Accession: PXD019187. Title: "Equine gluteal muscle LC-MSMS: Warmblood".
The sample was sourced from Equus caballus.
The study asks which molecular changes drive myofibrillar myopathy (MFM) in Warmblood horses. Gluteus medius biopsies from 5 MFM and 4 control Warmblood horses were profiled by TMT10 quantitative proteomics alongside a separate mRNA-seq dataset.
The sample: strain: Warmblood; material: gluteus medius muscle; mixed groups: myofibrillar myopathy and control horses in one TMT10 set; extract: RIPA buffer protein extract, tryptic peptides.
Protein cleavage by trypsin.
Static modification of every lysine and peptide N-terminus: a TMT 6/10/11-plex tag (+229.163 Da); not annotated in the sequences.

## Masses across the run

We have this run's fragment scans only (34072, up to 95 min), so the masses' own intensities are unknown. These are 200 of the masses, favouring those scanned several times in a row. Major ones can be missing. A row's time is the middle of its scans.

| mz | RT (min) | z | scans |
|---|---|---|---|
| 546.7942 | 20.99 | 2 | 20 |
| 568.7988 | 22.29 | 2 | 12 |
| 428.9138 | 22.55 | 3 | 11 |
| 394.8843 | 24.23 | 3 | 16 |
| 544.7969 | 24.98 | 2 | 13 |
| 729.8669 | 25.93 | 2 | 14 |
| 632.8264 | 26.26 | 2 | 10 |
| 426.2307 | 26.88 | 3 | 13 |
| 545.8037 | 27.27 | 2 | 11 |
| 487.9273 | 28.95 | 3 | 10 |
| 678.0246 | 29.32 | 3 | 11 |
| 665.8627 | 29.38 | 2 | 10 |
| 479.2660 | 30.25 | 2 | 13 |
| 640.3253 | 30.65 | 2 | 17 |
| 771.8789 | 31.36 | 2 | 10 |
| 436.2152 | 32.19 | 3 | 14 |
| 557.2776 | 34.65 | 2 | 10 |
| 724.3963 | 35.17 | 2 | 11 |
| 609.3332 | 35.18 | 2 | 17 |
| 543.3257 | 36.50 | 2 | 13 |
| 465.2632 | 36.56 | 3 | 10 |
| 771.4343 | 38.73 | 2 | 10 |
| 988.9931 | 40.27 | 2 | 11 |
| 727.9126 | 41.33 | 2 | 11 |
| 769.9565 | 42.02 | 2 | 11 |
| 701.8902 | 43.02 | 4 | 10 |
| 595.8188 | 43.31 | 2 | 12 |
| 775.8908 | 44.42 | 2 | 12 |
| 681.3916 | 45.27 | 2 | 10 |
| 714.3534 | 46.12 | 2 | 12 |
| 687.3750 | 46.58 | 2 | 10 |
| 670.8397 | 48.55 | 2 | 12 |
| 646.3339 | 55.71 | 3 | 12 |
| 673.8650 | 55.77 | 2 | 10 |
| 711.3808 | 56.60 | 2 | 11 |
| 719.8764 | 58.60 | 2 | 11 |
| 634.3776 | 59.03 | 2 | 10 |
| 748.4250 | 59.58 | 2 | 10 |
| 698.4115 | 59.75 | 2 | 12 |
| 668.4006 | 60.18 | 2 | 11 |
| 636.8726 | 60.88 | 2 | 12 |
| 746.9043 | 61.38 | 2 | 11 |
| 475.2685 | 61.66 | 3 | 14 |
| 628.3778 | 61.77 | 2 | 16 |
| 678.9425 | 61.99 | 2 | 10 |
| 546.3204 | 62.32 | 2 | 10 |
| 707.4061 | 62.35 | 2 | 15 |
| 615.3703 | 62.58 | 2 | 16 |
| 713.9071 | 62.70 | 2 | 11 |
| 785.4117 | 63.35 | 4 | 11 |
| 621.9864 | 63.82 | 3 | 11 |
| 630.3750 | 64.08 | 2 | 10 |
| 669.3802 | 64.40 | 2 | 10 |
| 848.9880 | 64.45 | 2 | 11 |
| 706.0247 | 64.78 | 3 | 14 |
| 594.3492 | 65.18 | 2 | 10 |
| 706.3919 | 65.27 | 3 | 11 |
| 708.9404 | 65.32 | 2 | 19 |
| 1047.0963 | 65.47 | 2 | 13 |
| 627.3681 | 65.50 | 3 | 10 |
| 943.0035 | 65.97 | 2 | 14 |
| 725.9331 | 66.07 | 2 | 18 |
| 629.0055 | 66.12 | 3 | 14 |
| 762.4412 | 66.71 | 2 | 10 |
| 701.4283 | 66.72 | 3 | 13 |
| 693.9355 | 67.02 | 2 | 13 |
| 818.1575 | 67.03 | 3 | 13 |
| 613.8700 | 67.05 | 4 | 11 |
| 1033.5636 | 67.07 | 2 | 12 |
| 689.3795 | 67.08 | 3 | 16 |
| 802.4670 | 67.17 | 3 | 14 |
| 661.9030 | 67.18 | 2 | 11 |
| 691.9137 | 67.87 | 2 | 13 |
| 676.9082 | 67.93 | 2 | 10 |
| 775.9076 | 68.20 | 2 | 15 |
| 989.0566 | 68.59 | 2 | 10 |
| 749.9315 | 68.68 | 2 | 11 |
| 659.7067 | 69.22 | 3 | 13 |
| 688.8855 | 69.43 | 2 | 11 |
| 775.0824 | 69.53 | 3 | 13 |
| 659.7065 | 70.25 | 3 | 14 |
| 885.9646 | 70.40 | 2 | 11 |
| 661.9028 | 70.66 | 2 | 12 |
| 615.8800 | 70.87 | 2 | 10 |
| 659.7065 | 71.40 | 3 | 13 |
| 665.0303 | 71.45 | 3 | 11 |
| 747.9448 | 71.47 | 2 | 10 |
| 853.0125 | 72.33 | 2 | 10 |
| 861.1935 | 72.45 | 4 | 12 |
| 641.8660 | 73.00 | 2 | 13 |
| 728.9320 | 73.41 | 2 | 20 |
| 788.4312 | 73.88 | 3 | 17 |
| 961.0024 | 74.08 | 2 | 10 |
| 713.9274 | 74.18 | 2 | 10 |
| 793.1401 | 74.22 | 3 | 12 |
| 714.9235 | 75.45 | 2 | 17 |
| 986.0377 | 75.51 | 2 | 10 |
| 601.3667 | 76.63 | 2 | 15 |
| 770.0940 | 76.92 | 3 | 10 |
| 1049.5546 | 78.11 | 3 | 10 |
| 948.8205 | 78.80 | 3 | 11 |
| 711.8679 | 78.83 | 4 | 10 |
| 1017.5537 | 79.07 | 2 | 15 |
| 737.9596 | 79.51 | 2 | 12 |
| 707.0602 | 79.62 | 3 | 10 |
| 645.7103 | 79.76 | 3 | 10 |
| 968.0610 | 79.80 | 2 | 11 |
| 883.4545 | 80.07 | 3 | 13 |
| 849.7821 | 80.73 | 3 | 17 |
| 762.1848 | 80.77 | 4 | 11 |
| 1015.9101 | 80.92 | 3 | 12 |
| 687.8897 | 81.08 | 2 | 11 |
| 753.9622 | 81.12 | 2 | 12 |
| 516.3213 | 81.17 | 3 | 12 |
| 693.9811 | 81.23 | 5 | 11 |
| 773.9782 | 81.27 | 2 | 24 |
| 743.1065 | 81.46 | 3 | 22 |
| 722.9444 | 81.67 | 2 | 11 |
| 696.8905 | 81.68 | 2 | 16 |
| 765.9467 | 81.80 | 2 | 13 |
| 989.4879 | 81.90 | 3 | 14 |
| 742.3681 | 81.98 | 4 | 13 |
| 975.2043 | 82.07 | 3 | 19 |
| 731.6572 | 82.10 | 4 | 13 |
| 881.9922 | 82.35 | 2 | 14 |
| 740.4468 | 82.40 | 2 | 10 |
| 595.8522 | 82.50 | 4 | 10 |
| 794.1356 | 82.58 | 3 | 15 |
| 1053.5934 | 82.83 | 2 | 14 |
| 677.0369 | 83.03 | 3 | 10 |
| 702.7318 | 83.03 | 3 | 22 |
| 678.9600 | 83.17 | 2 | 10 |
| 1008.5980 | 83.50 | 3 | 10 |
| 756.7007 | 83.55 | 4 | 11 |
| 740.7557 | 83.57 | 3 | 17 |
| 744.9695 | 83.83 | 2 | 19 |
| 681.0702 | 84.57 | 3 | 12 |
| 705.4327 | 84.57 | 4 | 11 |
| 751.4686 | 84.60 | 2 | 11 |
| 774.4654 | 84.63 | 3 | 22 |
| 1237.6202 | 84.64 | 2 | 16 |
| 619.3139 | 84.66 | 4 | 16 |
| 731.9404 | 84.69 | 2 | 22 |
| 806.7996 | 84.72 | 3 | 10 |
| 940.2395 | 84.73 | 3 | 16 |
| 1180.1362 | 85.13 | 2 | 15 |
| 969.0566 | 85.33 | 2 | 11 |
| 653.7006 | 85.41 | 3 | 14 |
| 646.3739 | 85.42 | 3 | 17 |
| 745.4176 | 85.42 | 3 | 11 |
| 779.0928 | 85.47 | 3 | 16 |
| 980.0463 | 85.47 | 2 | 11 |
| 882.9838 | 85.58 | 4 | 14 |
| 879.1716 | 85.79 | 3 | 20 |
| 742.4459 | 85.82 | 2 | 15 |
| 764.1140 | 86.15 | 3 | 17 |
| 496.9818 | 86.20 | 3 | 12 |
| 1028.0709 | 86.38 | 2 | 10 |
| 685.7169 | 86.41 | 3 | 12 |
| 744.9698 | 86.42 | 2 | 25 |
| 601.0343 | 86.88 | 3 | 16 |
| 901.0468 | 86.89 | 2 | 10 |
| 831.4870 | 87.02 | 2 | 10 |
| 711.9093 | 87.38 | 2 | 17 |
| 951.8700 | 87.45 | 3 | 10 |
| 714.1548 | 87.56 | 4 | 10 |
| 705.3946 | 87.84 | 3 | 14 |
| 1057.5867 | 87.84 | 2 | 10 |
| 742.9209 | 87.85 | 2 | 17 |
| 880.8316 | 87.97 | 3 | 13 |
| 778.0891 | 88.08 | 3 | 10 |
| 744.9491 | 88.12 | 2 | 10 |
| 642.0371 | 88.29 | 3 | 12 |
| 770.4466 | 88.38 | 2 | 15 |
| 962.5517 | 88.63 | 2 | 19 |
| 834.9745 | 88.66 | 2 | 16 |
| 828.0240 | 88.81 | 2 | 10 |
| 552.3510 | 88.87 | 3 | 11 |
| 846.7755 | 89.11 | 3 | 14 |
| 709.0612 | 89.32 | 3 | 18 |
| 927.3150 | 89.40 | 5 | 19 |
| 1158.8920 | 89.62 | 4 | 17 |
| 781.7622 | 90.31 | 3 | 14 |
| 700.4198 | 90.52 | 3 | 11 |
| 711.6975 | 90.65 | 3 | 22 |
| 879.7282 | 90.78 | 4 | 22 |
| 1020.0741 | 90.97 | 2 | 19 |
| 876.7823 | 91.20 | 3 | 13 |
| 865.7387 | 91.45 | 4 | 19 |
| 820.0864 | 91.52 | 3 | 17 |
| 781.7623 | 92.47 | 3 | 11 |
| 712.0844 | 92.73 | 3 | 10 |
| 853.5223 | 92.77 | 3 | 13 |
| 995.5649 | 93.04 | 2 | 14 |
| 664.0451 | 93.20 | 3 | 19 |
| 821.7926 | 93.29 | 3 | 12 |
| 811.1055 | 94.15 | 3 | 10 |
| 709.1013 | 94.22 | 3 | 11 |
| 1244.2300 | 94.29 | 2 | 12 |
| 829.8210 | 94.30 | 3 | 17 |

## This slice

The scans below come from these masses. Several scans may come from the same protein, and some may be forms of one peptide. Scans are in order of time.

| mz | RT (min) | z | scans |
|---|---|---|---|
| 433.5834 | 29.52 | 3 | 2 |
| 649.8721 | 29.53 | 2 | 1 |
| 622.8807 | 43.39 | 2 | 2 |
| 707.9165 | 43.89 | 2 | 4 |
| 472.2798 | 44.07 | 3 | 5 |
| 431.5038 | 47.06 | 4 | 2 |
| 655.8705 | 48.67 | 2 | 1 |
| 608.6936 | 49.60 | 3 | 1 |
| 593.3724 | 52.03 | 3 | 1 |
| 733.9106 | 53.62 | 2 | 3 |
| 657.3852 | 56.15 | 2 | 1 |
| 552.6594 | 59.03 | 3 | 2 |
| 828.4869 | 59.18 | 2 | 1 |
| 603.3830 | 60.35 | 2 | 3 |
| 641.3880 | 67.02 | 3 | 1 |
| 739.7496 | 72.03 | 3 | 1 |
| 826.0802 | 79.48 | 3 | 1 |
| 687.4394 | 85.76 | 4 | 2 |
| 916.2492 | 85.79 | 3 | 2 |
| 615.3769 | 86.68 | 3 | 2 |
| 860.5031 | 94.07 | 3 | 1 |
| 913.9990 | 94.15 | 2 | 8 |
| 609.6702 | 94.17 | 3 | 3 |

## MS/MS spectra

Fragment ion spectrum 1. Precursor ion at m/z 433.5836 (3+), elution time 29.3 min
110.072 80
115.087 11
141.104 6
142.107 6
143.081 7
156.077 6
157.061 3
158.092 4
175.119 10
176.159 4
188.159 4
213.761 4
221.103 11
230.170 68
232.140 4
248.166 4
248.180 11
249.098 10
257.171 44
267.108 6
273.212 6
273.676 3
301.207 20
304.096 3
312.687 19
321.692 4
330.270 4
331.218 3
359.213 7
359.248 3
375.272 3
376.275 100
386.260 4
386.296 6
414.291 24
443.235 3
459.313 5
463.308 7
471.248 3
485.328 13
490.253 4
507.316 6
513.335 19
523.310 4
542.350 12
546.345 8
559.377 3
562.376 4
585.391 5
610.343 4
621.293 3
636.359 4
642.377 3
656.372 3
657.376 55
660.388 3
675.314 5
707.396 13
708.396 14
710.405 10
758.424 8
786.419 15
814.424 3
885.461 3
Sequence: AIAGDEHK (0.99)
Matched peaks:
m/z 110.072: imm. H
m/z 230.170: tag ion
m/z 249.098: EH-H2O internal
m/z 257.171: y2^2
m/z 267.108: EH internal
m/z 273.212: a1
m/z 301.207: b1
m/z 312.687: y3-H2O^2
m/z 321.692: y3^2
m/z 359.248: y1-NH3
m/z 376.275: y1
m/z 386.296: a2
m/z 414.291: b2
m/z 443.235: y6^2
m/z 485.328: b3
m/z 513.335: y2
m/z 542.350: b4
m/z 642.377: y3
m/z 657.376: b5
m/z 758.424: a6
m/z 786.419: b6
m/z 814.424: y5
m/z 885.461: y6

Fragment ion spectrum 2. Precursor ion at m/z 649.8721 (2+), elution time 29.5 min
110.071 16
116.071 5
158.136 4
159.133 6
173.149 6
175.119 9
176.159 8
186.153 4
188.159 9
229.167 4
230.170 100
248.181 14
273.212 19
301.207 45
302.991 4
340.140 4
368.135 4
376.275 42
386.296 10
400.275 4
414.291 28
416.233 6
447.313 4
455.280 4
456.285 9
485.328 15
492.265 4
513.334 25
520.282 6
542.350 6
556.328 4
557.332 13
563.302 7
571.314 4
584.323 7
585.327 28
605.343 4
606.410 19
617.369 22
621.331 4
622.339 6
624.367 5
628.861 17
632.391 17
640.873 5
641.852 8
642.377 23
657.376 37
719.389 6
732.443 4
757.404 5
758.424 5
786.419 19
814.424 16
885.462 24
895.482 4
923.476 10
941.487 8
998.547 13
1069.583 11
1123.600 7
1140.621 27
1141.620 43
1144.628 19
Same neutral mass as scan 1, at another charge and at about the same time. The peaks in common include scan 1's b4, b5, b6, y1, y2, y3, y5 and y6.
Sequence: AIAGDEHK (0.99)
Matched peaks:
m/z 110.071: imm. H
m/z 230.170: tag ion
m/z 273.212: a1
m/z 301.207: b1
m/z 376.275: y1
m/z 386.296: a2
m/z 414.291: b2
m/z 485.328: b3
m/z 513.334: y2
m/z 542.350: b4
m/z 624.367: y3-H2O
m/z 640.873: precursor-H2O^2
m/z 642.377: y3
m/z 657.376: b5
m/z 757.404: y4
m/z 758.424: a6
m/z 786.419: b6
m/z 814.424: y5
m/z 885.462: y6
m/z 895.482: a7
m/z 923.476: b7
m/z 998.547: y7

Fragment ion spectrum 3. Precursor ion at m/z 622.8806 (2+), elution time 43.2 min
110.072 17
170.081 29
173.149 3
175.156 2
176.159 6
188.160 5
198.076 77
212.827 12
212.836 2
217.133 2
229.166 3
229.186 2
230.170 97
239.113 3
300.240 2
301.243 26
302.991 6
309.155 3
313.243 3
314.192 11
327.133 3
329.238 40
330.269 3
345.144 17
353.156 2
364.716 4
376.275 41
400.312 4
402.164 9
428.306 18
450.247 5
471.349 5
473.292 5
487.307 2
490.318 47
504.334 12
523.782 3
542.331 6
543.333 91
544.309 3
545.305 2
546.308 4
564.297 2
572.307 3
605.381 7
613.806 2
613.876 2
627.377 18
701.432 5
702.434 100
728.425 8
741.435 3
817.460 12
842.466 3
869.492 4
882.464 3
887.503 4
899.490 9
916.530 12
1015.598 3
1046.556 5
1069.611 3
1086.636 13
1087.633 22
Sequence: VVDPTQK (0.99)
Matched peaks:
m/z 230.170: tag ion
m/z 301.243: a1
m/z 329.238: b1
m/z 376.275: y1
m/z 400.312: a2
m/z 428.306: b2
m/z 487.307: y2-NH3
m/z 504.334: y2
m/z 543.333: b3
m/z 605.381: y3
m/z 613.876: precursor-H2O^2
m/z 702.434: y4
m/z 741.435: b5
m/z 817.460: y5
m/z 869.492: b6
m/z 916.530: y6

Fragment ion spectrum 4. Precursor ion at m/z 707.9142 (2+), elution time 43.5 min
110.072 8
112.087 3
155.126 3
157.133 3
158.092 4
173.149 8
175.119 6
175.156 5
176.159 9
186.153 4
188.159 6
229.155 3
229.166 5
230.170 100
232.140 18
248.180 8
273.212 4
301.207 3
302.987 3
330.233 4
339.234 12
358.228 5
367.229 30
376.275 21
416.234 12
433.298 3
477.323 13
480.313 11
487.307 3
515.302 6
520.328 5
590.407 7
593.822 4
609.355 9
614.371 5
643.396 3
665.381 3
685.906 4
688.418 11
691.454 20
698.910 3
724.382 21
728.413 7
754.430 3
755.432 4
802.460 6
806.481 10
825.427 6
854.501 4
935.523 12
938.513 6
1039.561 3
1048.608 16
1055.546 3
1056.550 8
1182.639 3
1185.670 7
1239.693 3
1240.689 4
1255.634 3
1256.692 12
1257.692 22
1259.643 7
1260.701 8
Sequence: HLEDTLTK (0.99)
Matched peaks:
m/z 110.072: imm. H
m/z 230.170: tag ion
m/z 339.234: a1
m/z 367.229: b1
m/z 376.275: y1
m/z 477.323: y2
m/z 480.313: b2
m/z 590.407: y3
m/z 609.355: b3
m/z 691.454: y4
m/z 698.910: precursor-H2O^2
m/z 724.382: b4
m/z 806.481: y5
m/z 825.427: b5
m/z 935.523: y6
m/z 938.513: b6
m/z 1039.561: b7
m/z 1048.608: y7

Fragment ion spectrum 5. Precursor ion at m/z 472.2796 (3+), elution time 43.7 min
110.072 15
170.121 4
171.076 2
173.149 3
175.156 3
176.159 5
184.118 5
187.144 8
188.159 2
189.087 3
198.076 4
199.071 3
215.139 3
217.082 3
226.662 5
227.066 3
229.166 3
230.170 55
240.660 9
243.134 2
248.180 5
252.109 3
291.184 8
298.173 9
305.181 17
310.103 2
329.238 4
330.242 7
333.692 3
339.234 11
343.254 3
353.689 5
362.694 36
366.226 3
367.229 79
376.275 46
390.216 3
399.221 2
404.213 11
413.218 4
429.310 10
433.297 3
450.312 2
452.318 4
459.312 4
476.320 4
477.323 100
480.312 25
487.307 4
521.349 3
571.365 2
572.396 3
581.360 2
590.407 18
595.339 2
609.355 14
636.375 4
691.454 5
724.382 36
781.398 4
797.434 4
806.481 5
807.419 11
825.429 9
The same neutral mass as scan 4, at another charge and at about the same time. Recurring here: scan 4's b3, b4, b5, y1, y2, y3, y4 and y5.
Sequence: HLEDTLTK (0.99)
Matched peaks:
m/z 110.072: imm. H
m/z 184.118: b1^2
m/z 187.144: TL-CO internal
m/z 189.087: DT-CO internal
m/z 199.071: DT-H2O internal
m/z 215.139: TL internal
m/z 217.082: DT internal
m/z 230.170: tag ion
m/z 240.660: b2^2
m/z 243.134: LE internal
m/z 305.181: b3^2
m/z 339.234: a1
m/z 353.689: b4-H2O^2
m/z 362.694: b4^2
m/z 367.229: b1
m/z 376.275: y1
m/z 404.213: b5-H2O^2
m/z 413.218: b5^2
m/z 452.318: a2
m/z 459.312: y2-H2O
m/z 477.323: y2
m/z 480.312: b2
m/z 572.396: y3-H2O
m/z 581.360: a3
m/z 590.407: y3
m/z 609.355: b3
m/z 691.454: y4
m/z 724.382: b4
m/z 797.434: a5
m/z 806.481: y5
m/z 807.419: b5-H2O
m/z 825.429: b5

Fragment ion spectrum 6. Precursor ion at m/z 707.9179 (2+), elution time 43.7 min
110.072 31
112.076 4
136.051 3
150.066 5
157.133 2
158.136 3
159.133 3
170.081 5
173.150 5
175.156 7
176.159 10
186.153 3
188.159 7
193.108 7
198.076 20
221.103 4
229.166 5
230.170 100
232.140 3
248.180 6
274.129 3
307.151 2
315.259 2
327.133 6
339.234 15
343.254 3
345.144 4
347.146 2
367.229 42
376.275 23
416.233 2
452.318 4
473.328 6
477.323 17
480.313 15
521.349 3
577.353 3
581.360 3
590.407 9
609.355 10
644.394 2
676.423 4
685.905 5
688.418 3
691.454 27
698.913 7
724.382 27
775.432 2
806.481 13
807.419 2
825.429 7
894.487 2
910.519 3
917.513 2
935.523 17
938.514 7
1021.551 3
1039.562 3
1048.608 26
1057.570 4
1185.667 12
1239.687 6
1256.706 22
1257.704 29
Same neutral mass as scan 5, at another charge and at about the same time. Recurring here: scan 5's b3, b4, b5, y1, y2, y3, y4 and y5.
Sequence: HLEDTLTK (0.99)
Matched peaks:
m/z 110.072: imm. H
m/z 230.170: tag ion
m/z 339.234: a1
m/z 367.229: b1
m/z 376.275: y1
m/z 452.318: a2
m/z 477.323: y2
m/z 480.313: b2
m/z 581.360: a3
m/z 590.407: y3
m/z 609.355: b3
m/z 691.454: y4
m/z 698.913: precursor-H2O^2
m/z 724.382: b4
m/z 806.481: y5
m/z 807.419: b5-H2O
m/z 825.429: b5
m/z 910.519: a6
m/z 917.513: y6-H2O
m/z 935.523: y6
m/z 938.514: b6
m/z 1021.551: b7-H2O
m/z 1039.562: b7
m/z 1048.608: y7

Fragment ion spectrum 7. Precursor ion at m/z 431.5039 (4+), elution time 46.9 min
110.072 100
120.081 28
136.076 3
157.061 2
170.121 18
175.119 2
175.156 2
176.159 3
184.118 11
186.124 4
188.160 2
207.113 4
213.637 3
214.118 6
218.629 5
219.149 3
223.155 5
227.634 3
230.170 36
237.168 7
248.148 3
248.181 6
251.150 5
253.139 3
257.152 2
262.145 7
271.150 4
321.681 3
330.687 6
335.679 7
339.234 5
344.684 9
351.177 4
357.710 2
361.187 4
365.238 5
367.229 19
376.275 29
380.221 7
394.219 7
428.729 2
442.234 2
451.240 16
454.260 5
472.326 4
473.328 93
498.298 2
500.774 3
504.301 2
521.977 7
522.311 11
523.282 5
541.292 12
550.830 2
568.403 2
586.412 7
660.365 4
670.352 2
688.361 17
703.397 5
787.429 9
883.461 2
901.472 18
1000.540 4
Sequence: HSSFVNVHLPK (0.99)
Matched peaks:
m/z 110.072: imm. H
m/z 120.081: imm. F
m/z 184.118: b1^2
m/z 186.124: VN-CO internal
m/z 214.118: VN internal
m/z 218.629: b2-H2O^2
m/z 223.155: HL-CO internal
m/z 227.634: b2^2
m/z 230.170: tag ion
m/z 237.168: y2^2
m/z 251.150: HL internal
m/z 262.145: b3-H2O^2
m/z 271.150: b3^2
m/z 335.679: b4-H2O^2
m/z 339.234: a1
m/z 344.684: b4^2
m/z 351.177: NVH internal
m/z 361.187: FVN internal
m/z 367.229: b1
m/z 376.275: y1
m/z 394.219: b5^2
m/z 442.234: b6-H2O^2
m/z 451.240: b6^2
m/z 454.260: b2
m/z 473.328: y2
m/z 500.774: b7^2
m/z 523.282: b3-H2O
m/z 541.292: b3
m/z 568.403: y3-H2O
m/z 586.412: y3
m/z 660.365: a4
m/z 670.352: b4-H2O
m/z 688.361: b4
m/z 787.429: b5
m/z 883.461: b6-H2O
m/z 901.472: b6
m/z 1000.540: b7

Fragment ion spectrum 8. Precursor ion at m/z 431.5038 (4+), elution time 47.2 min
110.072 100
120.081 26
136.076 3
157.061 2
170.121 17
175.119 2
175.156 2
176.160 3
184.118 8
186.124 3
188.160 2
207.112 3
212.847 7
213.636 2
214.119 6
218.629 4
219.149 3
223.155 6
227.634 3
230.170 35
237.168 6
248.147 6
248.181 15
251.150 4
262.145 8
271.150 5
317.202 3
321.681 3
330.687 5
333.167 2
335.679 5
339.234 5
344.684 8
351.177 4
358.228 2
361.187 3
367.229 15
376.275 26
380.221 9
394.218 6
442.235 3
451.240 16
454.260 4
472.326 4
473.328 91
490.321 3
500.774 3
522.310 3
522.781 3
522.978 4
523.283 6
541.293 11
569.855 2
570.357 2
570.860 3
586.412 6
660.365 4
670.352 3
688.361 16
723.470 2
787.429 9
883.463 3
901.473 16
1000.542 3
Same precursor as scan 7 and at about the same time. The peaks in common include scan 7's b6, b6^2, b7, b7^2, y1, y2, y2^2 and y3.
Sequence: HSSFVNVHLPK (0.99)
Matched peaks:
m/z 110.072: imm. H
m/z 120.081: imm. F
m/z 184.118: b1^2
m/z 186.124: VN-CO internal
m/z 214.119: VN internal
m/z 218.629: b2-H2O^2
m/z 223.155: HL-CO internal
m/z 227.634: b2^2
m/z 230.170: tag ion
m/z 237.168: y2^2
m/z 251.150: HL internal
m/z 262.145: b3-H2O^2
m/z 271.150: b3^2
m/z 335.679: b4-H2O^2
m/z 339.234: a1
m/z 344.684: b4^2
m/z 351.177: NVH internal
m/z 361.187: FVN internal
m/z 367.229: b1
m/z 376.275: y1
m/z 394.218: b5^2
m/z 442.235: b6-H2O^2
m/z 451.240: b6^2
m/z 454.260: b2
m/z 473.328: y2
m/z 500.774: b7^2
m/z 523.283: b3-H2O
m/z 541.293: b3
m/z 586.412: y3
m/z 660.365: a4
m/z 670.352: b4-H2O
m/z 688.361: b4
m/z 723.470: y4
m/z 787.429: b5
m/z 883.463: b6-H2O
m/z 901.473: b6
m/z 1000.542: b7

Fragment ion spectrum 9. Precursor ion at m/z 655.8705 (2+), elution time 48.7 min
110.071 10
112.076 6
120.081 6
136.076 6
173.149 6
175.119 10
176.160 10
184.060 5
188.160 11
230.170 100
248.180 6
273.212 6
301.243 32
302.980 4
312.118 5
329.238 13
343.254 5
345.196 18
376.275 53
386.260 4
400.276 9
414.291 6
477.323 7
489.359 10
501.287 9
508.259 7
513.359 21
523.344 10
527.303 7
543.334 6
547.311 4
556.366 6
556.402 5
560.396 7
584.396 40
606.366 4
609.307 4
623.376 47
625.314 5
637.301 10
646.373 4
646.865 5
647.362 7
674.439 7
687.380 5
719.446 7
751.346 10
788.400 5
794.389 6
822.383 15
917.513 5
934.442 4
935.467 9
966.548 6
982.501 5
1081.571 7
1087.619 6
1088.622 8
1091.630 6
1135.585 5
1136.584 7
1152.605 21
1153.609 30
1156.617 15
Sequence: DYENAIK (0.99)
Matched peaks:
m/z 136.076: imm. Y
m/z 230.170: tag ion
m/z 345.196: b1
m/z 376.275: y1
m/z 489.359: y2
m/z 508.259: b2
m/z 560.396: y3
m/z 609.307: a3
m/z 637.301: b3
m/z 646.865: precursor-H2O^2
m/z 647.362: precursor-NH3^2
m/z 674.439: y4
m/z 751.346: b4
m/z 794.389: a5
m/z 822.383: b5
m/z 935.467: b6
m/z 966.548: y6

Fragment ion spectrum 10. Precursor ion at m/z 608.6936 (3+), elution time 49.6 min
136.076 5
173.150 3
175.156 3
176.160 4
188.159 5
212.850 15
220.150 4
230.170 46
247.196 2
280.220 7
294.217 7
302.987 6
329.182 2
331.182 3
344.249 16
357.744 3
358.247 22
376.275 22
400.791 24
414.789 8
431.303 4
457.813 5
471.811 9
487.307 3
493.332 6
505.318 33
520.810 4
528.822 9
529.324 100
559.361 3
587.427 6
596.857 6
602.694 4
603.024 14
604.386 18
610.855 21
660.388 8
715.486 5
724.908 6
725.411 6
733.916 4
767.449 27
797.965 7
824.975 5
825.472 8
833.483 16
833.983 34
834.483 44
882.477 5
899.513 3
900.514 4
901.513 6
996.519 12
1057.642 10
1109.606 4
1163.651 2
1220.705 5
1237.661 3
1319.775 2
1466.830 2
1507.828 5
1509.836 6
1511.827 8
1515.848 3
Sequence: KQINDYVEK (0.99)
Matched peaks:
m/z 136.076: imm. Y
m/z 230.170: tag ion
m/z 294.217: b1^2
m/z 358.247: b2^2
m/z 376.275: y1
m/z 414.789: b3^2
m/z 471.811: b4^2
m/z 487.307: y2-H2O
m/z 505.318: y2
m/z 520.810: b5-NH3^2
m/z 529.324: b5^2
m/z 587.427: b1
m/z 602.694: precursor-H2O^3
m/z 603.024: precursor-NH3^3
m/z 604.386: y3
m/z 610.855: b6^2
m/z 660.388: b7^2
m/z 715.486: b2
m/z 724.908: b8^2
m/z 725.411: b8^2 13C
m/z 767.449: y4
m/z 882.477: y5
m/z 996.519: y6
m/z 1057.642: b5
m/z 1109.606: y7
m/z 1220.705: b6
m/z 1237.661: y8
m/z 1319.775: b7

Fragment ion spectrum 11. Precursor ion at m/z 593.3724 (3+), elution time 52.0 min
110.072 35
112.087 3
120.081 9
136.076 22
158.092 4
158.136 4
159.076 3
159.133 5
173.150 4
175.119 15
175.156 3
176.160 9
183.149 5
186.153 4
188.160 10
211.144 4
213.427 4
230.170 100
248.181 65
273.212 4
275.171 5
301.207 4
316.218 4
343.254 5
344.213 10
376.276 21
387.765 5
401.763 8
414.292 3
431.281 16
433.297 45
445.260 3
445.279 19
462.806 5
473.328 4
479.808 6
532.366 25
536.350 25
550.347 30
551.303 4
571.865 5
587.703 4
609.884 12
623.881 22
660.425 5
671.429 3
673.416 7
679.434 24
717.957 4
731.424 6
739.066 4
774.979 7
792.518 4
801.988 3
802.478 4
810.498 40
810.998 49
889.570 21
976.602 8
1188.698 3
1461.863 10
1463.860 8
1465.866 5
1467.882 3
Sequence: NTKSPLFVGK (0.99)
Matched peaks:
m/z 120.081: imm. F
m/z 230.170: tag ion
m/z 316.218: a1
m/z 344.213: b1
m/z 376.276: y1
m/z 401.763: b3^2
m/z 433.297: y2
m/z 445.260: b2
m/z 445.279: b4^2
m/z 532.366: y3
m/z 550.347: b6^2
m/z 587.703: precursor-NH3^3
m/z 623.881: b7^2
m/z 673.416: b8^2
m/z 679.434: y4
m/z 717.957: y9^2
m/z 792.518: y5
m/z 889.570: y6
m/z 976.602: y7

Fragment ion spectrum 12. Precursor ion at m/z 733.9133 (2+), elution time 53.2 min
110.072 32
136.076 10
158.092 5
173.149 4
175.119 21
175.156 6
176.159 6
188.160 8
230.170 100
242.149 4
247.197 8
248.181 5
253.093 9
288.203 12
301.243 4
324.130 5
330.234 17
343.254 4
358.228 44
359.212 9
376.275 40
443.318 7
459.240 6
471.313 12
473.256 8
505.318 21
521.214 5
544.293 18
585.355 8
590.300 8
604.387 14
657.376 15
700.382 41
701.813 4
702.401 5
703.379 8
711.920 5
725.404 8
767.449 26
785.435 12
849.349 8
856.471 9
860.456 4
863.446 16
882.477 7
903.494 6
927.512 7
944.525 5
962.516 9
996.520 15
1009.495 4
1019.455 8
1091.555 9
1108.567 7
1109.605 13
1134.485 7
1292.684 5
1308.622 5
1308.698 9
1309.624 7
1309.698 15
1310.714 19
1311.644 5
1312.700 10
Against scan 10, the neutral mass is about 357.25 Da lighter. The peaks in common include scan 10's y1, y2, y3, y4, y5, y6 and y7. Moved by the same mass: that scan's b5 to 700.382 (b4 here), b6 to 863.446 (b5 here), b7 to 962.516 (b6 here).
Sequence: QINDYVEK (0.99)
Matched peaks:
m/z 136.076: imm. Y
m/z 230.170: tag ion
m/z 330.234: a1
m/z 358.228: b1
m/z 376.275: y1
m/z 443.318: a2
m/z 471.313: b2
m/z 505.318: y2
m/z 585.355: b3
m/z 604.387: y3
m/z 700.382: b4
m/z 725.404: precursor-NH3^2
m/z 767.449: y4
m/z 863.446: b5
m/z 882.477: y5
m/z 962.516: b6
m/z 996.520: y6
m/z 1091.555: b7
m/z 1109.605: y7

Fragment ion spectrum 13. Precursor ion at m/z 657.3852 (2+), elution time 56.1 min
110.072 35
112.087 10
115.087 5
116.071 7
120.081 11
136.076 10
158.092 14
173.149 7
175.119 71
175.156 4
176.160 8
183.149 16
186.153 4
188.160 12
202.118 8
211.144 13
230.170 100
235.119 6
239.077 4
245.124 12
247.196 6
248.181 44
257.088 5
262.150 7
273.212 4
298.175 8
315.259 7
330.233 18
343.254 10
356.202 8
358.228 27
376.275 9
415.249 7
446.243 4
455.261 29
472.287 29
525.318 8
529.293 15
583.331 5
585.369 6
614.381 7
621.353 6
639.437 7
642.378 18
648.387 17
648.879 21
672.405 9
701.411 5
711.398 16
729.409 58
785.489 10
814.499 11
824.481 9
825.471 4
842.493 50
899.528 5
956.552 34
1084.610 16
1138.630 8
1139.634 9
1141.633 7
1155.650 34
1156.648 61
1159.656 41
Sequence: QGNLSLPLSR (0.99)
Matched peaks:
m/z 112.087: imm. R-NH3
m/z 158.092: y1-NH3
m/z 175.119: y1
m/z 183.149: LP-CO internal
m/z 211.144: LP internal
m/z 230.170: tag ion
m/z 245.124: y2-NH3
m/z 262.150: y2
m/z 298.175: SLP internal
m/z 330.233: a1
m/z 358.228: b1
m/z 415.249: b2
m/z 455.261: y4-NH3
m/z 472.287: y4
m/z 529.293: b3
m/z 585.369: y5
m/z 614.381: a4
m/z 642.378: b4
m/z 648.387: precursor-H2O^2
m/z 648.879: precursor-NH3^2
m/z 672.405: y6
m/z 701.411: a5
m/z 711.398: b5-H2O
m/z 729.409: b5
m/z 785.489: y7
m/z 814.499: a6
m/z 824.481: b6-H2O
m/z 825.471: b6-NH3
m/z 842.493: b6
m/z 899.528: y8
m/z 956.552: y9

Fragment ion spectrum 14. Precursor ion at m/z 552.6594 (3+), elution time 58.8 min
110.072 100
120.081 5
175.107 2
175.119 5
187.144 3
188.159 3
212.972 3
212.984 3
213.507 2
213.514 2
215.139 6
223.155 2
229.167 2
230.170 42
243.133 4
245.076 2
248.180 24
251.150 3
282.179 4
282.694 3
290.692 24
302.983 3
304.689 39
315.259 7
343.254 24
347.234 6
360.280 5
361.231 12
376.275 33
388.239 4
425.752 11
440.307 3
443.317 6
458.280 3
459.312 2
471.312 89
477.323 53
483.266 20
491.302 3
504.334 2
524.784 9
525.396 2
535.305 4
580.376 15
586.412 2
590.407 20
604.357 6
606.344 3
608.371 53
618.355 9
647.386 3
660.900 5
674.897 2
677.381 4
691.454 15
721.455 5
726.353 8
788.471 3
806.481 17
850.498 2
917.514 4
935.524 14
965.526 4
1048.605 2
Against scan 6, this peptide measures about 241.14 Da heavier. Recurring here: scan 6's y1, y2, y3, y4, y5, y6 and y7. Moved by the same mass: scan 6's b1 to 608.371 (b3 here), b2 to 721.455 (b4 here), b3 to 850.498 (b5 here), b4 to 965.526 (b6 here).
Sequence: LQHLEDTLTK (0.99)
Matched peaks:
m/z 110.072: imm. H
m/z 187.144: TL-CO internal
m/z 215.139: TL internal
m/z 223.155: HL-CO internal
m/z 230.170: tag ion
m/z 243.133: LE internal
m/z 245.076: ED internal
m/z 251.150: HL internal
m/z 304.689: b3^2
m/z 315.259: a1
m/z 343.254: b1
m/z 361.231: b4^2
m/z 376.275: y1
m/z 425.752: b5^2
m/z 443.317: a2
m/z 459.312: y2-H2O
m/z 471.312: b2
m/z 477.323: y2
m/z 483.266: b6^2
m/z 524.784: b7-H2O^2
m/z 580.376: a3
m/z 590.407: y3
m/z 608.371: b3
m/z 691.454: y4
m/z 721.455: b4
m/z 788.471: y5-H2O
m/z 806.481: y5
m/z 850.498: b5
m/z 917.514: y6-H2O
m/z 935.524: y6
m/z 965.526: b6
m/z 1048.605: y7

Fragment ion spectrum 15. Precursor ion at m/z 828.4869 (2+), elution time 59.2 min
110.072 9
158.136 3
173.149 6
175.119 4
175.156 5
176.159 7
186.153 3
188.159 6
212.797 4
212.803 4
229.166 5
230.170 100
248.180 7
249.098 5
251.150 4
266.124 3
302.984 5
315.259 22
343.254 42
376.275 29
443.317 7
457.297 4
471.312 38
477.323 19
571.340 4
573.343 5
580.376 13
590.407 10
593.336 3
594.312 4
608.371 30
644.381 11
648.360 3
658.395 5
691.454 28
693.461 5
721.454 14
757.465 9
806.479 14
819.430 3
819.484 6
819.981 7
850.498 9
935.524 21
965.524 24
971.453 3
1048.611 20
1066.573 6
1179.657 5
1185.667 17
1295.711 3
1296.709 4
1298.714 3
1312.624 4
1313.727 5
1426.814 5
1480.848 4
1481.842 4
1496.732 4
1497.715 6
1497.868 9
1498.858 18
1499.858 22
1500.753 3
The same neutral mass as scan 14, at another charge and at about the same time. The peaks in common include scan 14's b6, y1, y2, y3, y4, y5, y6 and y7.
Sequence: LQHLEDTLTK (0.99)
Matched peaks:
m/z 110.072: imm. H
m/z 230.170: tag ion
m/z 251.150: HL internal
m/z 266.124: QH internal
m/z 315.259: a1
m/z 343.254: b1
m/z 376.275: y1
m/z 443.317: a2
m/z 471.312: b2
m/z 477.323: y2
m/z 580.376: a3
m/z 590.407: y3
m/z 593.336: y8^2
m/z 608.371: b3
m/z 648.360: y9-H2O^2
m/z 691.454: y4
m/z 693.461: a4
m/z 721.454: b4
m/z 806.479: y5
m/z 819.484: precursor-H2O^2
m/z 819.981: precursor-NH3^2
m/z 850.498: b5
m/z 935.524: y6
m/z 965.524: b6
m/z 1048.611: y7
m/z 1066.573: b7
m/z 1179.657: b8
m/z 1185.667: y8
m/z 1295.711: y9-H2O
m/z 1296.709: y9-NH3
m/z 1313.727: y9

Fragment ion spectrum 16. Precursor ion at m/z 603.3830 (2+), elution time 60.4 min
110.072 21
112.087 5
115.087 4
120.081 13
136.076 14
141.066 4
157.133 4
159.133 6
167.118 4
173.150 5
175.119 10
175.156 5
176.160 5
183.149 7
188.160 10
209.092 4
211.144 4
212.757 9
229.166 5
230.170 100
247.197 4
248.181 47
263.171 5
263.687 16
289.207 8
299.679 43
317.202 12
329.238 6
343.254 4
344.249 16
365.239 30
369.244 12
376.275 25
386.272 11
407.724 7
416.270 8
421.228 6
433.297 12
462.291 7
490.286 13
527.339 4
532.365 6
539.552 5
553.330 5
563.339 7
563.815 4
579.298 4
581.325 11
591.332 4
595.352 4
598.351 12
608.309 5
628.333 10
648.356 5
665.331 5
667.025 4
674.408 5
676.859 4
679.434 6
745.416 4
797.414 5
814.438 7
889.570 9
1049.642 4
Relative to scan 11, the neutral mass is about 572.34 Da lighter. The peaks in common include that scan's y1, y2, y3, y4 and y6.
Sequence: SPLFVGK (0.99)
Matched peaks:
m/z 120.081: imm. F
m/z 230.170: tag ion
m/z 289.207: a1
m/z 317.202: b1
m/z 376.275: y1
m/z 416.270: y2-NH3
m/z 433.297: y2
m/z 527.339: b3
m/z 532.365: y3
m/z 674.408: b4
m/z 679.434: y4
m/z 889.570: y6

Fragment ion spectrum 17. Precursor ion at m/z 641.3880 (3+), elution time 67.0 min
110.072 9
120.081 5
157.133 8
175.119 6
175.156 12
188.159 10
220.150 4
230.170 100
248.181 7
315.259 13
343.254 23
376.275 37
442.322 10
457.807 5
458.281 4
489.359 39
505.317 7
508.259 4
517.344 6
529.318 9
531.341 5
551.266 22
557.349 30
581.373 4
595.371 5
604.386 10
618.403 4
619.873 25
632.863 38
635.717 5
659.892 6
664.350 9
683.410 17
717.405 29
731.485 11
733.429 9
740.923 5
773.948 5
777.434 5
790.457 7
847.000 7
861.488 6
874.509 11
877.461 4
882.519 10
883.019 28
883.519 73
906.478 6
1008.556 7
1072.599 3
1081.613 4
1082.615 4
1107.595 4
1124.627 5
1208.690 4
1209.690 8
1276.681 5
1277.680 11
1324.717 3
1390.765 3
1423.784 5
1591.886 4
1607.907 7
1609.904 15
Sequence: LVDKFQEDIK (0.99)
Matched peaks:
m/z 120.081: imm. F
m/z 230.170: tag ion
m/z 315.259: a1
m/z 343.254: b1
m/z 376.275: y1
m/z 442.322: b2
m/z 457.807: b4^2
m/z 489.359: y2
m/z 531.341: b5^2
m/z 557.349: b3
m/z 595.371: b6^2
m/z 604.386: y3
m/z 635.717: precursor-NH3^3
m/z 659.892: b7^2
m/z 683.410: y7^2
m/z 717.405: b8^2
m/z 733.429: y4
m/z 740.923: y8^2
m/z 773.948: b9^2
m/z 790.457: y9^2
m/z 861.488: y5
m/z 1008.556: y6

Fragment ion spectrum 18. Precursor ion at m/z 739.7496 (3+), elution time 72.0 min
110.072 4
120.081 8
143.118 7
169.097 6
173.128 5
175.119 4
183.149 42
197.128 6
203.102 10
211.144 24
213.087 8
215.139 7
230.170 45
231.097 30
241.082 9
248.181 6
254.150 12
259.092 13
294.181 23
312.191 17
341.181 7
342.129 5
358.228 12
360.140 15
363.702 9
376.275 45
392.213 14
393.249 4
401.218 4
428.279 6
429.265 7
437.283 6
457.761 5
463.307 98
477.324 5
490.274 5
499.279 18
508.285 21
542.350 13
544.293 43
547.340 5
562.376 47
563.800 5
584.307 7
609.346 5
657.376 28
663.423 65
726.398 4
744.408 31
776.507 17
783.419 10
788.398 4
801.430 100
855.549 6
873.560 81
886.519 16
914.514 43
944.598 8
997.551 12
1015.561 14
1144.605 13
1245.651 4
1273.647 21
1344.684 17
Sequence: QADLSGITEEAPLTVSK (0.99)
Matched peaks:
m/z 169.097: AP internal
m/z 183.149: PL-CO internal
m/z 197.128: IT-H2O internal
m/z 203.102: TE-CO internal
m/z 211.144: PL internal
m/z 213.087: TE-H2O internal
m/z 215.139: IT internal
m/z 230.170: tag ion
m/z 231.097: TE internal
m/z 241.082: EE-H2O internal
m/z 259.092: EE internal
m/z 294.181: PLT-H2O internal
m/z 312.191: PLT internal
m/z 342.129: TEE-H2O internal
m/z 358.228: b1
m/z 360.140: TEE internal
m/z 376.275: y1
m/z 428.279: y6-H2O^2
m/z 429.265: b2
m/z 437.283: y6^2
m/z 463.307: y2
m/z 544.293: b3
m/z 562.376: y3
m/z 657.376: b4
m/z 663.423: y4
m/z 726.398: b5-H2O
m/z 744.408: b5
m/z 776.507: y5
m/z 783.419: b6-H2O
m/z 801.430: b6
m/z 855.549: y6-H2O
m/z 873.560: y6
m/z 886.519: a7
m/z 914.514: b7
m/z 944.598: y7
m/z 997.551: b8-H2O
m/z 1015.561: b8
m/z 1144.605: b9
m/z 1245.651: a10
m/z 1273.647: b10
m/z 1344.684: b11

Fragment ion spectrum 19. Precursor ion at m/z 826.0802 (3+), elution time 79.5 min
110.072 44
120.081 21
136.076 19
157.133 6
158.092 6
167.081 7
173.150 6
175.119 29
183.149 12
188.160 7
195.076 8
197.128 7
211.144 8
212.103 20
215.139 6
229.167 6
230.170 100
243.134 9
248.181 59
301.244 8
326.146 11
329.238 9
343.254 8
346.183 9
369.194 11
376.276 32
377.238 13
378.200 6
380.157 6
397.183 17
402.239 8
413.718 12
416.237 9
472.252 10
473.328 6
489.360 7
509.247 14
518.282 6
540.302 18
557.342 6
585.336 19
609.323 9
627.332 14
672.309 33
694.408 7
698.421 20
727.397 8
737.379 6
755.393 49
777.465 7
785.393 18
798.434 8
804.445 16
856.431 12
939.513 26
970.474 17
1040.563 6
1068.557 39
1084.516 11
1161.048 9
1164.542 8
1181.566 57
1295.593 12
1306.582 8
Sequence: FYSQAIELNPNNAIYYGNR (0.99)
Matched peaks:
m/z 120.081: imm. F
m/z 136.076: imm. Y
m/z 158.092: y1-NH3
m/z 175.119: y1
m/z 212.103: NP internal
m/z 215.139: IE-CO internal
m/z 230.170: tag ion
m/z 243.134: IE internal
m/z 326.146: NPN internal
m/z 346.183: y3
m/z 377.238: b1
m/z 397.183: PNNA internal
m/z 509.247: y4
m/z 540.302: b2
m/z 609.323: b3-H2O
m/z 627.332: b3
m/z 672.309: y5
m/z 727.397: a4
m/z 737.379: b4-H2O
m/z 755.393: b4
m/z 785.393: y6
m/z 856.431: y7
m/z 939.513: b6
m/z 970.474: y8
m/z 1040.563: a7
m/z 1068.557: b7
m/z 1084.516: y9
m/z 1164.542: y10-NH3
m/z 1181.566: y10

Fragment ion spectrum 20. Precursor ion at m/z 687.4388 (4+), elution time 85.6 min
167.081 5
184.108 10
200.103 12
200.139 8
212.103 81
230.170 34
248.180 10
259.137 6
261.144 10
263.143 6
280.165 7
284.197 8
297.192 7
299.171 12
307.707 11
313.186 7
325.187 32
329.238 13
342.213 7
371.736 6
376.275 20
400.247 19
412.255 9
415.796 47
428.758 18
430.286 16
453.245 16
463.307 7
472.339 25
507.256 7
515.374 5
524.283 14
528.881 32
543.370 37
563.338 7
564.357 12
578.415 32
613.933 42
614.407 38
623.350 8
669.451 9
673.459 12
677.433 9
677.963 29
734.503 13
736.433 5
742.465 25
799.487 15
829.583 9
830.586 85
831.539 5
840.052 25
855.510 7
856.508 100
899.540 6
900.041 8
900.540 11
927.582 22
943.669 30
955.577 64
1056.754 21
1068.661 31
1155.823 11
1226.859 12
Sequence: VTIAQGGVLPNIQAVLLPKK (0.99)
Matched peaks:
m/z 184.108: PN-CO internal
m/z 200.103: AQ internal
m/z 212.103: PN internal
m/z 230.170: tag ion
m/z 284.197: AVL internal
m/z 299.171: QAV internal
m/z 313.186: IAQ internal
m/z 325.187: LPN internal
m/z 329.238: b1
m/z 376.275: y1
m/z 412.255: IQAV internal
m/z 415.796: y3^2
m/z 430.286: b2
m/z 453.245: PNIQ internal
m/z 472.339: y4^2
m/z 515.374: a3
m/z 524.283: PNIQA internal
m/z 528.881: y5^2
m/z 543.370: b3
m/z 578.415: y6^2
m/z 613.933: y7^2
m/z 614.407: b4
m/z 623.350: PNIQAV internal
m/z 669.451: y8-NH3^2
m/z 677.963: y8^2
m/z 734.503: y9^2
m/z 742.465: b5
m/z 799.487: b6
m/z 830.586: y3
m/z 831.539: y11-NH3^2
m/z 840.052: y11^2
m/z 856.508: b7
m/z 927.582: a8
m/z 943.669: y4
m/z 955.577: b8
m/z 1056.754: y5
m/z 1068.661: b9
m/z 1155.823: y6
m/z 1226.859: y7

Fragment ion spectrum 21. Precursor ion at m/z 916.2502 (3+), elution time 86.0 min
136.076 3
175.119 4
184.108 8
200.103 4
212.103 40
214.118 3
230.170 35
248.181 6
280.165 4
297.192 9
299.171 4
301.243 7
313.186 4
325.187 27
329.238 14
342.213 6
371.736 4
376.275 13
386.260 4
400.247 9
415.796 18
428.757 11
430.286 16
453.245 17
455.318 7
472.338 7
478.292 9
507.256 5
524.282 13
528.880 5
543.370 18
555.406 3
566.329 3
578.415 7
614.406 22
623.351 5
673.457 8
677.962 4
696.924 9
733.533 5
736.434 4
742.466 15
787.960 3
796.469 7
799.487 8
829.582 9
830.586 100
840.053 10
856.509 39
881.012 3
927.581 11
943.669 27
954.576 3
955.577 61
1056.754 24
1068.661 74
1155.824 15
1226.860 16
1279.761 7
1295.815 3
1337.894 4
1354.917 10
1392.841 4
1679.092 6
The same neutral mass as scan 20, in a different charge state and at about the same time. The peaks in common include that scan's y4^2, y5, y5^2, y6, y6^2, y7, y8^2 and y11^2.
Sequence: VTIAQGGVLPNIQAVLLPKK (0.99)
Matched peaks:
m/z 184.108: PN-CO internal
m/z 200.103: AQ internal
m/z 212.103: PN internal
m/z 214.118: GGV internal
m/z 230.170: tag ion
m/z 299.171: QAV internal
m/z 301.243: a1
m/z 313.186: IAQ internal
m/z 325.187: LPN internal
m/z 329.238: b1
m/z 376.275: y1
m/z 415.796: y3^2
m/z 430.286: b2
m/z 453.245: PNIQ internal
m/z 455.318: PK internal
m/z 472.338: y4^2
m/z 524.282: PNIQA internal
m/z 528.880: y5^2
m/z 543.370: b3
m/z 578.415: y6^2
m/z 614.406: b4
m/z 623.351: PNIQAV internal
m/z 677.962: y8^2
m/z 733.533: y2
m/z 742.466: b5
m/z 799.487: b6
m/z 830.586: y3
m/z 840.053: y11^2
m/z 856.509: b7
m/z 927.581: a8
m/z 943.669: y4
m/z 955.577: b8
m/z 1056.754: y5
m/z 1068.661: b9
m/z 1155.824: y6
m/z 1226.860: y7
m/z 1279.761: b11
m/z 1337.894: y8-NH3
m/z 1354.917: y8
m/z 1392.841: b12
m/z 1679.092: y11

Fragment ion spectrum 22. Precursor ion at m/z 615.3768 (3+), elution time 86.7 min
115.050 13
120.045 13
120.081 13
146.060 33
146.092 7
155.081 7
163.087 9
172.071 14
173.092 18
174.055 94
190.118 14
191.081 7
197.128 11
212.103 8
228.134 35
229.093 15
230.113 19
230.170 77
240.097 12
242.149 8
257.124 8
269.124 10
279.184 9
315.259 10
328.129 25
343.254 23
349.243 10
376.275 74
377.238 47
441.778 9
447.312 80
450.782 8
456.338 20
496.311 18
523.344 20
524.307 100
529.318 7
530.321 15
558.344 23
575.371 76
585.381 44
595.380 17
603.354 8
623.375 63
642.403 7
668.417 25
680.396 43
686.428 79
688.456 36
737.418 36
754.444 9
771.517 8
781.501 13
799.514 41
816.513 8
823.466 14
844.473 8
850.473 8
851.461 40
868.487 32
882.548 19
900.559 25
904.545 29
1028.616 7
Sequence: no confident match

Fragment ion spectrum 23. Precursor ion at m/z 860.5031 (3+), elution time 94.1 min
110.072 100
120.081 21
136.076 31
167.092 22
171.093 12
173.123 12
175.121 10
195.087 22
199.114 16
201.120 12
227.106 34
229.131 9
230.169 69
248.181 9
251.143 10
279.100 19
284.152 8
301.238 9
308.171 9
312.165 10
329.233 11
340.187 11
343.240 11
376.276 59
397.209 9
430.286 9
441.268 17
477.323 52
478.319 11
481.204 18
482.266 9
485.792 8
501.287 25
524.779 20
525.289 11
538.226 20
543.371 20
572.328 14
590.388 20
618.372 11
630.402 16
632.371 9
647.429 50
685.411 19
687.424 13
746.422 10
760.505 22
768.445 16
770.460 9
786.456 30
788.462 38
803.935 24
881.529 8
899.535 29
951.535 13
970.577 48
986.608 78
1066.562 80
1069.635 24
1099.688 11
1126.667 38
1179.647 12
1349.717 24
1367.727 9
Sequence: LSISGTYDLTSILPELGITK (0.99)
Matched peaks:
m/z 136.076: imm. Y
m/z 230.169: tag ion
m/z 340.187: LPE internal
m/z 376.276: y1
m/z 397.209: PELG internal
m/z 430.286: b2
m/z 477.323: y2
m/z 543.371: b3
m/z 630.402: b4
m/z 647.429: y4
m/z 687.424: b5
m/z 746.422: y19^3
m/z 770.460: b6-H2O
m/z 951.535: b7
m/z 986.608: y7
m/z 1066.562: b8
m/z 1099.688: y8
m/z 1179.647: b9
m/z 1349.717: b11-H2O
m/z 1367.727: b11

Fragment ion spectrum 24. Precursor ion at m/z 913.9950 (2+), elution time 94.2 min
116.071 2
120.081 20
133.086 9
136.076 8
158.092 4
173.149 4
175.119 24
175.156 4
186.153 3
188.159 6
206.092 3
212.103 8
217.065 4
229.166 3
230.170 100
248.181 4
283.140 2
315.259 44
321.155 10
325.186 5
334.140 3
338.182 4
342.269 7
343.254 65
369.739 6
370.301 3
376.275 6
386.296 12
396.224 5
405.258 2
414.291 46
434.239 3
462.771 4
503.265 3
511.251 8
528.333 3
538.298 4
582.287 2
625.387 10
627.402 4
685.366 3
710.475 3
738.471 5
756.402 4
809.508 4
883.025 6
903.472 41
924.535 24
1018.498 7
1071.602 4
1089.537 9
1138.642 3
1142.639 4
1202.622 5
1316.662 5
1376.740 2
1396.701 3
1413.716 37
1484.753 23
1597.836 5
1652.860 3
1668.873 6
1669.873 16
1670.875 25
Sequence: IAPNLADFAFSLYR (0.99)
Matched peaks:
m/z 120.081: imm. F
m/z 136.076: imm. Y
m/z 158.092: y1-NH3
m/z 175.119: y1
m/z 212.103: PN internal
m/z 230.170: tag ion
m/z 283.140: APN internal
m/z 315.259: a1
m/z 321.155: y2-NH3
m/z 325.186: PNL internal
m/z 334.140: ADF internal
m/z 338.182: y2
m/z 343.254: b1
m/z 386.296: a2
m/z 396.224: APNL internal
m/z 414.291: b2
m/z 434.239: y3-NH3
m/z 511.251: PNLAD internal
m/z 538.298: y4
m/z 625.387: b4
m/z 685.366: y5
m/z 710.475: a5
m/z 738.471: b5
m/z 756.402: y6
m/z 809.508: b6
m/z 903.472: y7
m/z 924.535: b7
m/z 1018.498: y8
m/z 1071.602: b8
m/z 1089.537: y9
m/z 1142.639: b9
m/z 1202.622: y10
m/z 1316.662: y11
m/z 1376.740: b11
m/z 1396.701: y12-NH3
m/z 1413.716: y12
m/z 1484.753: y13

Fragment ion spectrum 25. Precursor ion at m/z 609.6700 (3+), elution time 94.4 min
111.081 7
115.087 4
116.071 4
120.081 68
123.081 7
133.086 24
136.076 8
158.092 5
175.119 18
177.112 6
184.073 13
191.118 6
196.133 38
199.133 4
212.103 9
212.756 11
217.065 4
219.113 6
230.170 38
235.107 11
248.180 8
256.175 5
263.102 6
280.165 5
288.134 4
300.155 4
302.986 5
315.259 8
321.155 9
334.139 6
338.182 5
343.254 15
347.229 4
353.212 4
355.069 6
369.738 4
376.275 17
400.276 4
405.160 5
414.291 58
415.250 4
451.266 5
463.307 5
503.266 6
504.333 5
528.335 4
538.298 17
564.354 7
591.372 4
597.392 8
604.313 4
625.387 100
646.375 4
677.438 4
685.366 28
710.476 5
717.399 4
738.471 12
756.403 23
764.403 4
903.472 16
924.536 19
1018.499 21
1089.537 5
Same neutral mass as scan 24, in a different charge state and at about the same time. Shared peaks include that scan's y1, y2, y4, y5, y6, y7, y8 and y9.
Sequence: IAPNLADFAFSLYR (0.99)
Matched peaks:
m/z 120.081: imm. F
m/z 136.076: imm. Y
m/z 158.092: y1-NH3
m/z 175.119: y1
m/z 191.118: FA-CO internal
m/z 212.103: PN internal
m/z 219.113: FA internal
m/z 230.170: tag ion
m/z 235.107: FS internal
m/z 263.102: DF internal
m/z 300.155: LAD internal
m/z 315.259: a1
m/z 321.155: y2-NH3
m/z 334.139: ADF internal
m/z 338.182: y2
m/z 343.254: b1
m/z 414.291: b2
m/z 451.266: y3
m/z 538.298: y4
m/z 597.392: a4
m/z 625.387: b4
m/z 685.366: y5
m/z 710.476: a5
m/z 738.471: b5
m/z 756.403: y6
m/z 903.472: y7
m/z 924.536: b7
m/z 1018.499: y8
m/z 1089.537: y9

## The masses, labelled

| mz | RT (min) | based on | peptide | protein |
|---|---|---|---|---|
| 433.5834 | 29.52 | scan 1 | AIAGDEHK | PPP5C |
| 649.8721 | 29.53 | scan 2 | AIAGDEHK | PPP5C |
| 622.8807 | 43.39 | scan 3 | VVDPTQK | Alpha-1-antiproteinase 2 (P38029) |
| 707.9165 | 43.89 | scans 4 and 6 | HLEDTLTK | Alpha-1-antiproteinase 2 (P38029) |
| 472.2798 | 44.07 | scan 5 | HLEDTLTK | Alpha-1-antiproteinase 2 (P38029) |
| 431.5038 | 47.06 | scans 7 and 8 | HSSFVNVHLPK | Alpha-1-antiproteinase 2 (P38029) |
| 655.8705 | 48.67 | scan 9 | DYENAIK | PPP5C |
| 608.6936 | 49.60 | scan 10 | KQINDYVEK | Alpha-1-antiproteinase 2 (P38029) |
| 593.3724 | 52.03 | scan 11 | NTKSPLFVGK | Alpha-1-antiproteinase 2 (P38029) |
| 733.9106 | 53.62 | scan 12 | QINDYVEK | Alpha-1-antiproteinase 2 (P38029) |
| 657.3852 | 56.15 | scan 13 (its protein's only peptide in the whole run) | QGNLSLPLSR | NADK2 (rests on one peptide) |
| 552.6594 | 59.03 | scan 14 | LQHLEDTLTK | Alpha-1-antiproteinase 2 (P38029) |
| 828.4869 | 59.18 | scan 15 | LQHLEDTLTK | Alpha-1-antiproteinase 2 (P38029) |
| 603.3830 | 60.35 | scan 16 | SPLFVGK | Alpha-1-antiproteinase 2 (P38029) |
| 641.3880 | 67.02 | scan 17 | LVDKFQEDIK | a variant or close relative of Alpha-1-antiproteinase 2 (P38029) |
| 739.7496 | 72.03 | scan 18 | QADLSGITEEAPLTVSK | a variant or close relative of Alpha-1-antiproteinase 2 (P38029) |
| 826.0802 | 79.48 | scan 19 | FYSQAIELNPNNAIYYGNR | PPP5C |
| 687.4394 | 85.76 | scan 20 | VTIAQGGVLPNIQAVLLPKK | H2A clustered histone 19 (A0A9L0RJJ9) |
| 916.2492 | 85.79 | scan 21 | VTIAQGGVLPNIQAVLLPKK | H2A clustered histone 19 (A0A9L0RJJ9) |
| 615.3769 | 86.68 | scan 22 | unlabelled | - |
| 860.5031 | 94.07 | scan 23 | LSISGTYDLTSILPELGITK | Alpha-1-antiproteinase 2 (P38029) |
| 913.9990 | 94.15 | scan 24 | IAPNLADFAFSLYR | Alpha-1-antiproteinase 2 (P38029) |
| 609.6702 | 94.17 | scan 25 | IAPNLADFAFSLYR | Alpha-1-antiproteinase 2 (P38029) |

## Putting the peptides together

- Scans 1, 2, 9 and 19: 3 peptides of Serine/threonine-protein phosphatase (PPP5C, F6RXJ7). These scans cover residues 43-68 and 151-158 of its 511 residues.
- Scans 3, 4, 5, 6, 7, 8, 10, 11, 12, 14, 15, 16, 17, 18, 23, 24 and 25: 12 peptides of Alpha-1-antiproteinase 2 (P38029) or of its close relatives.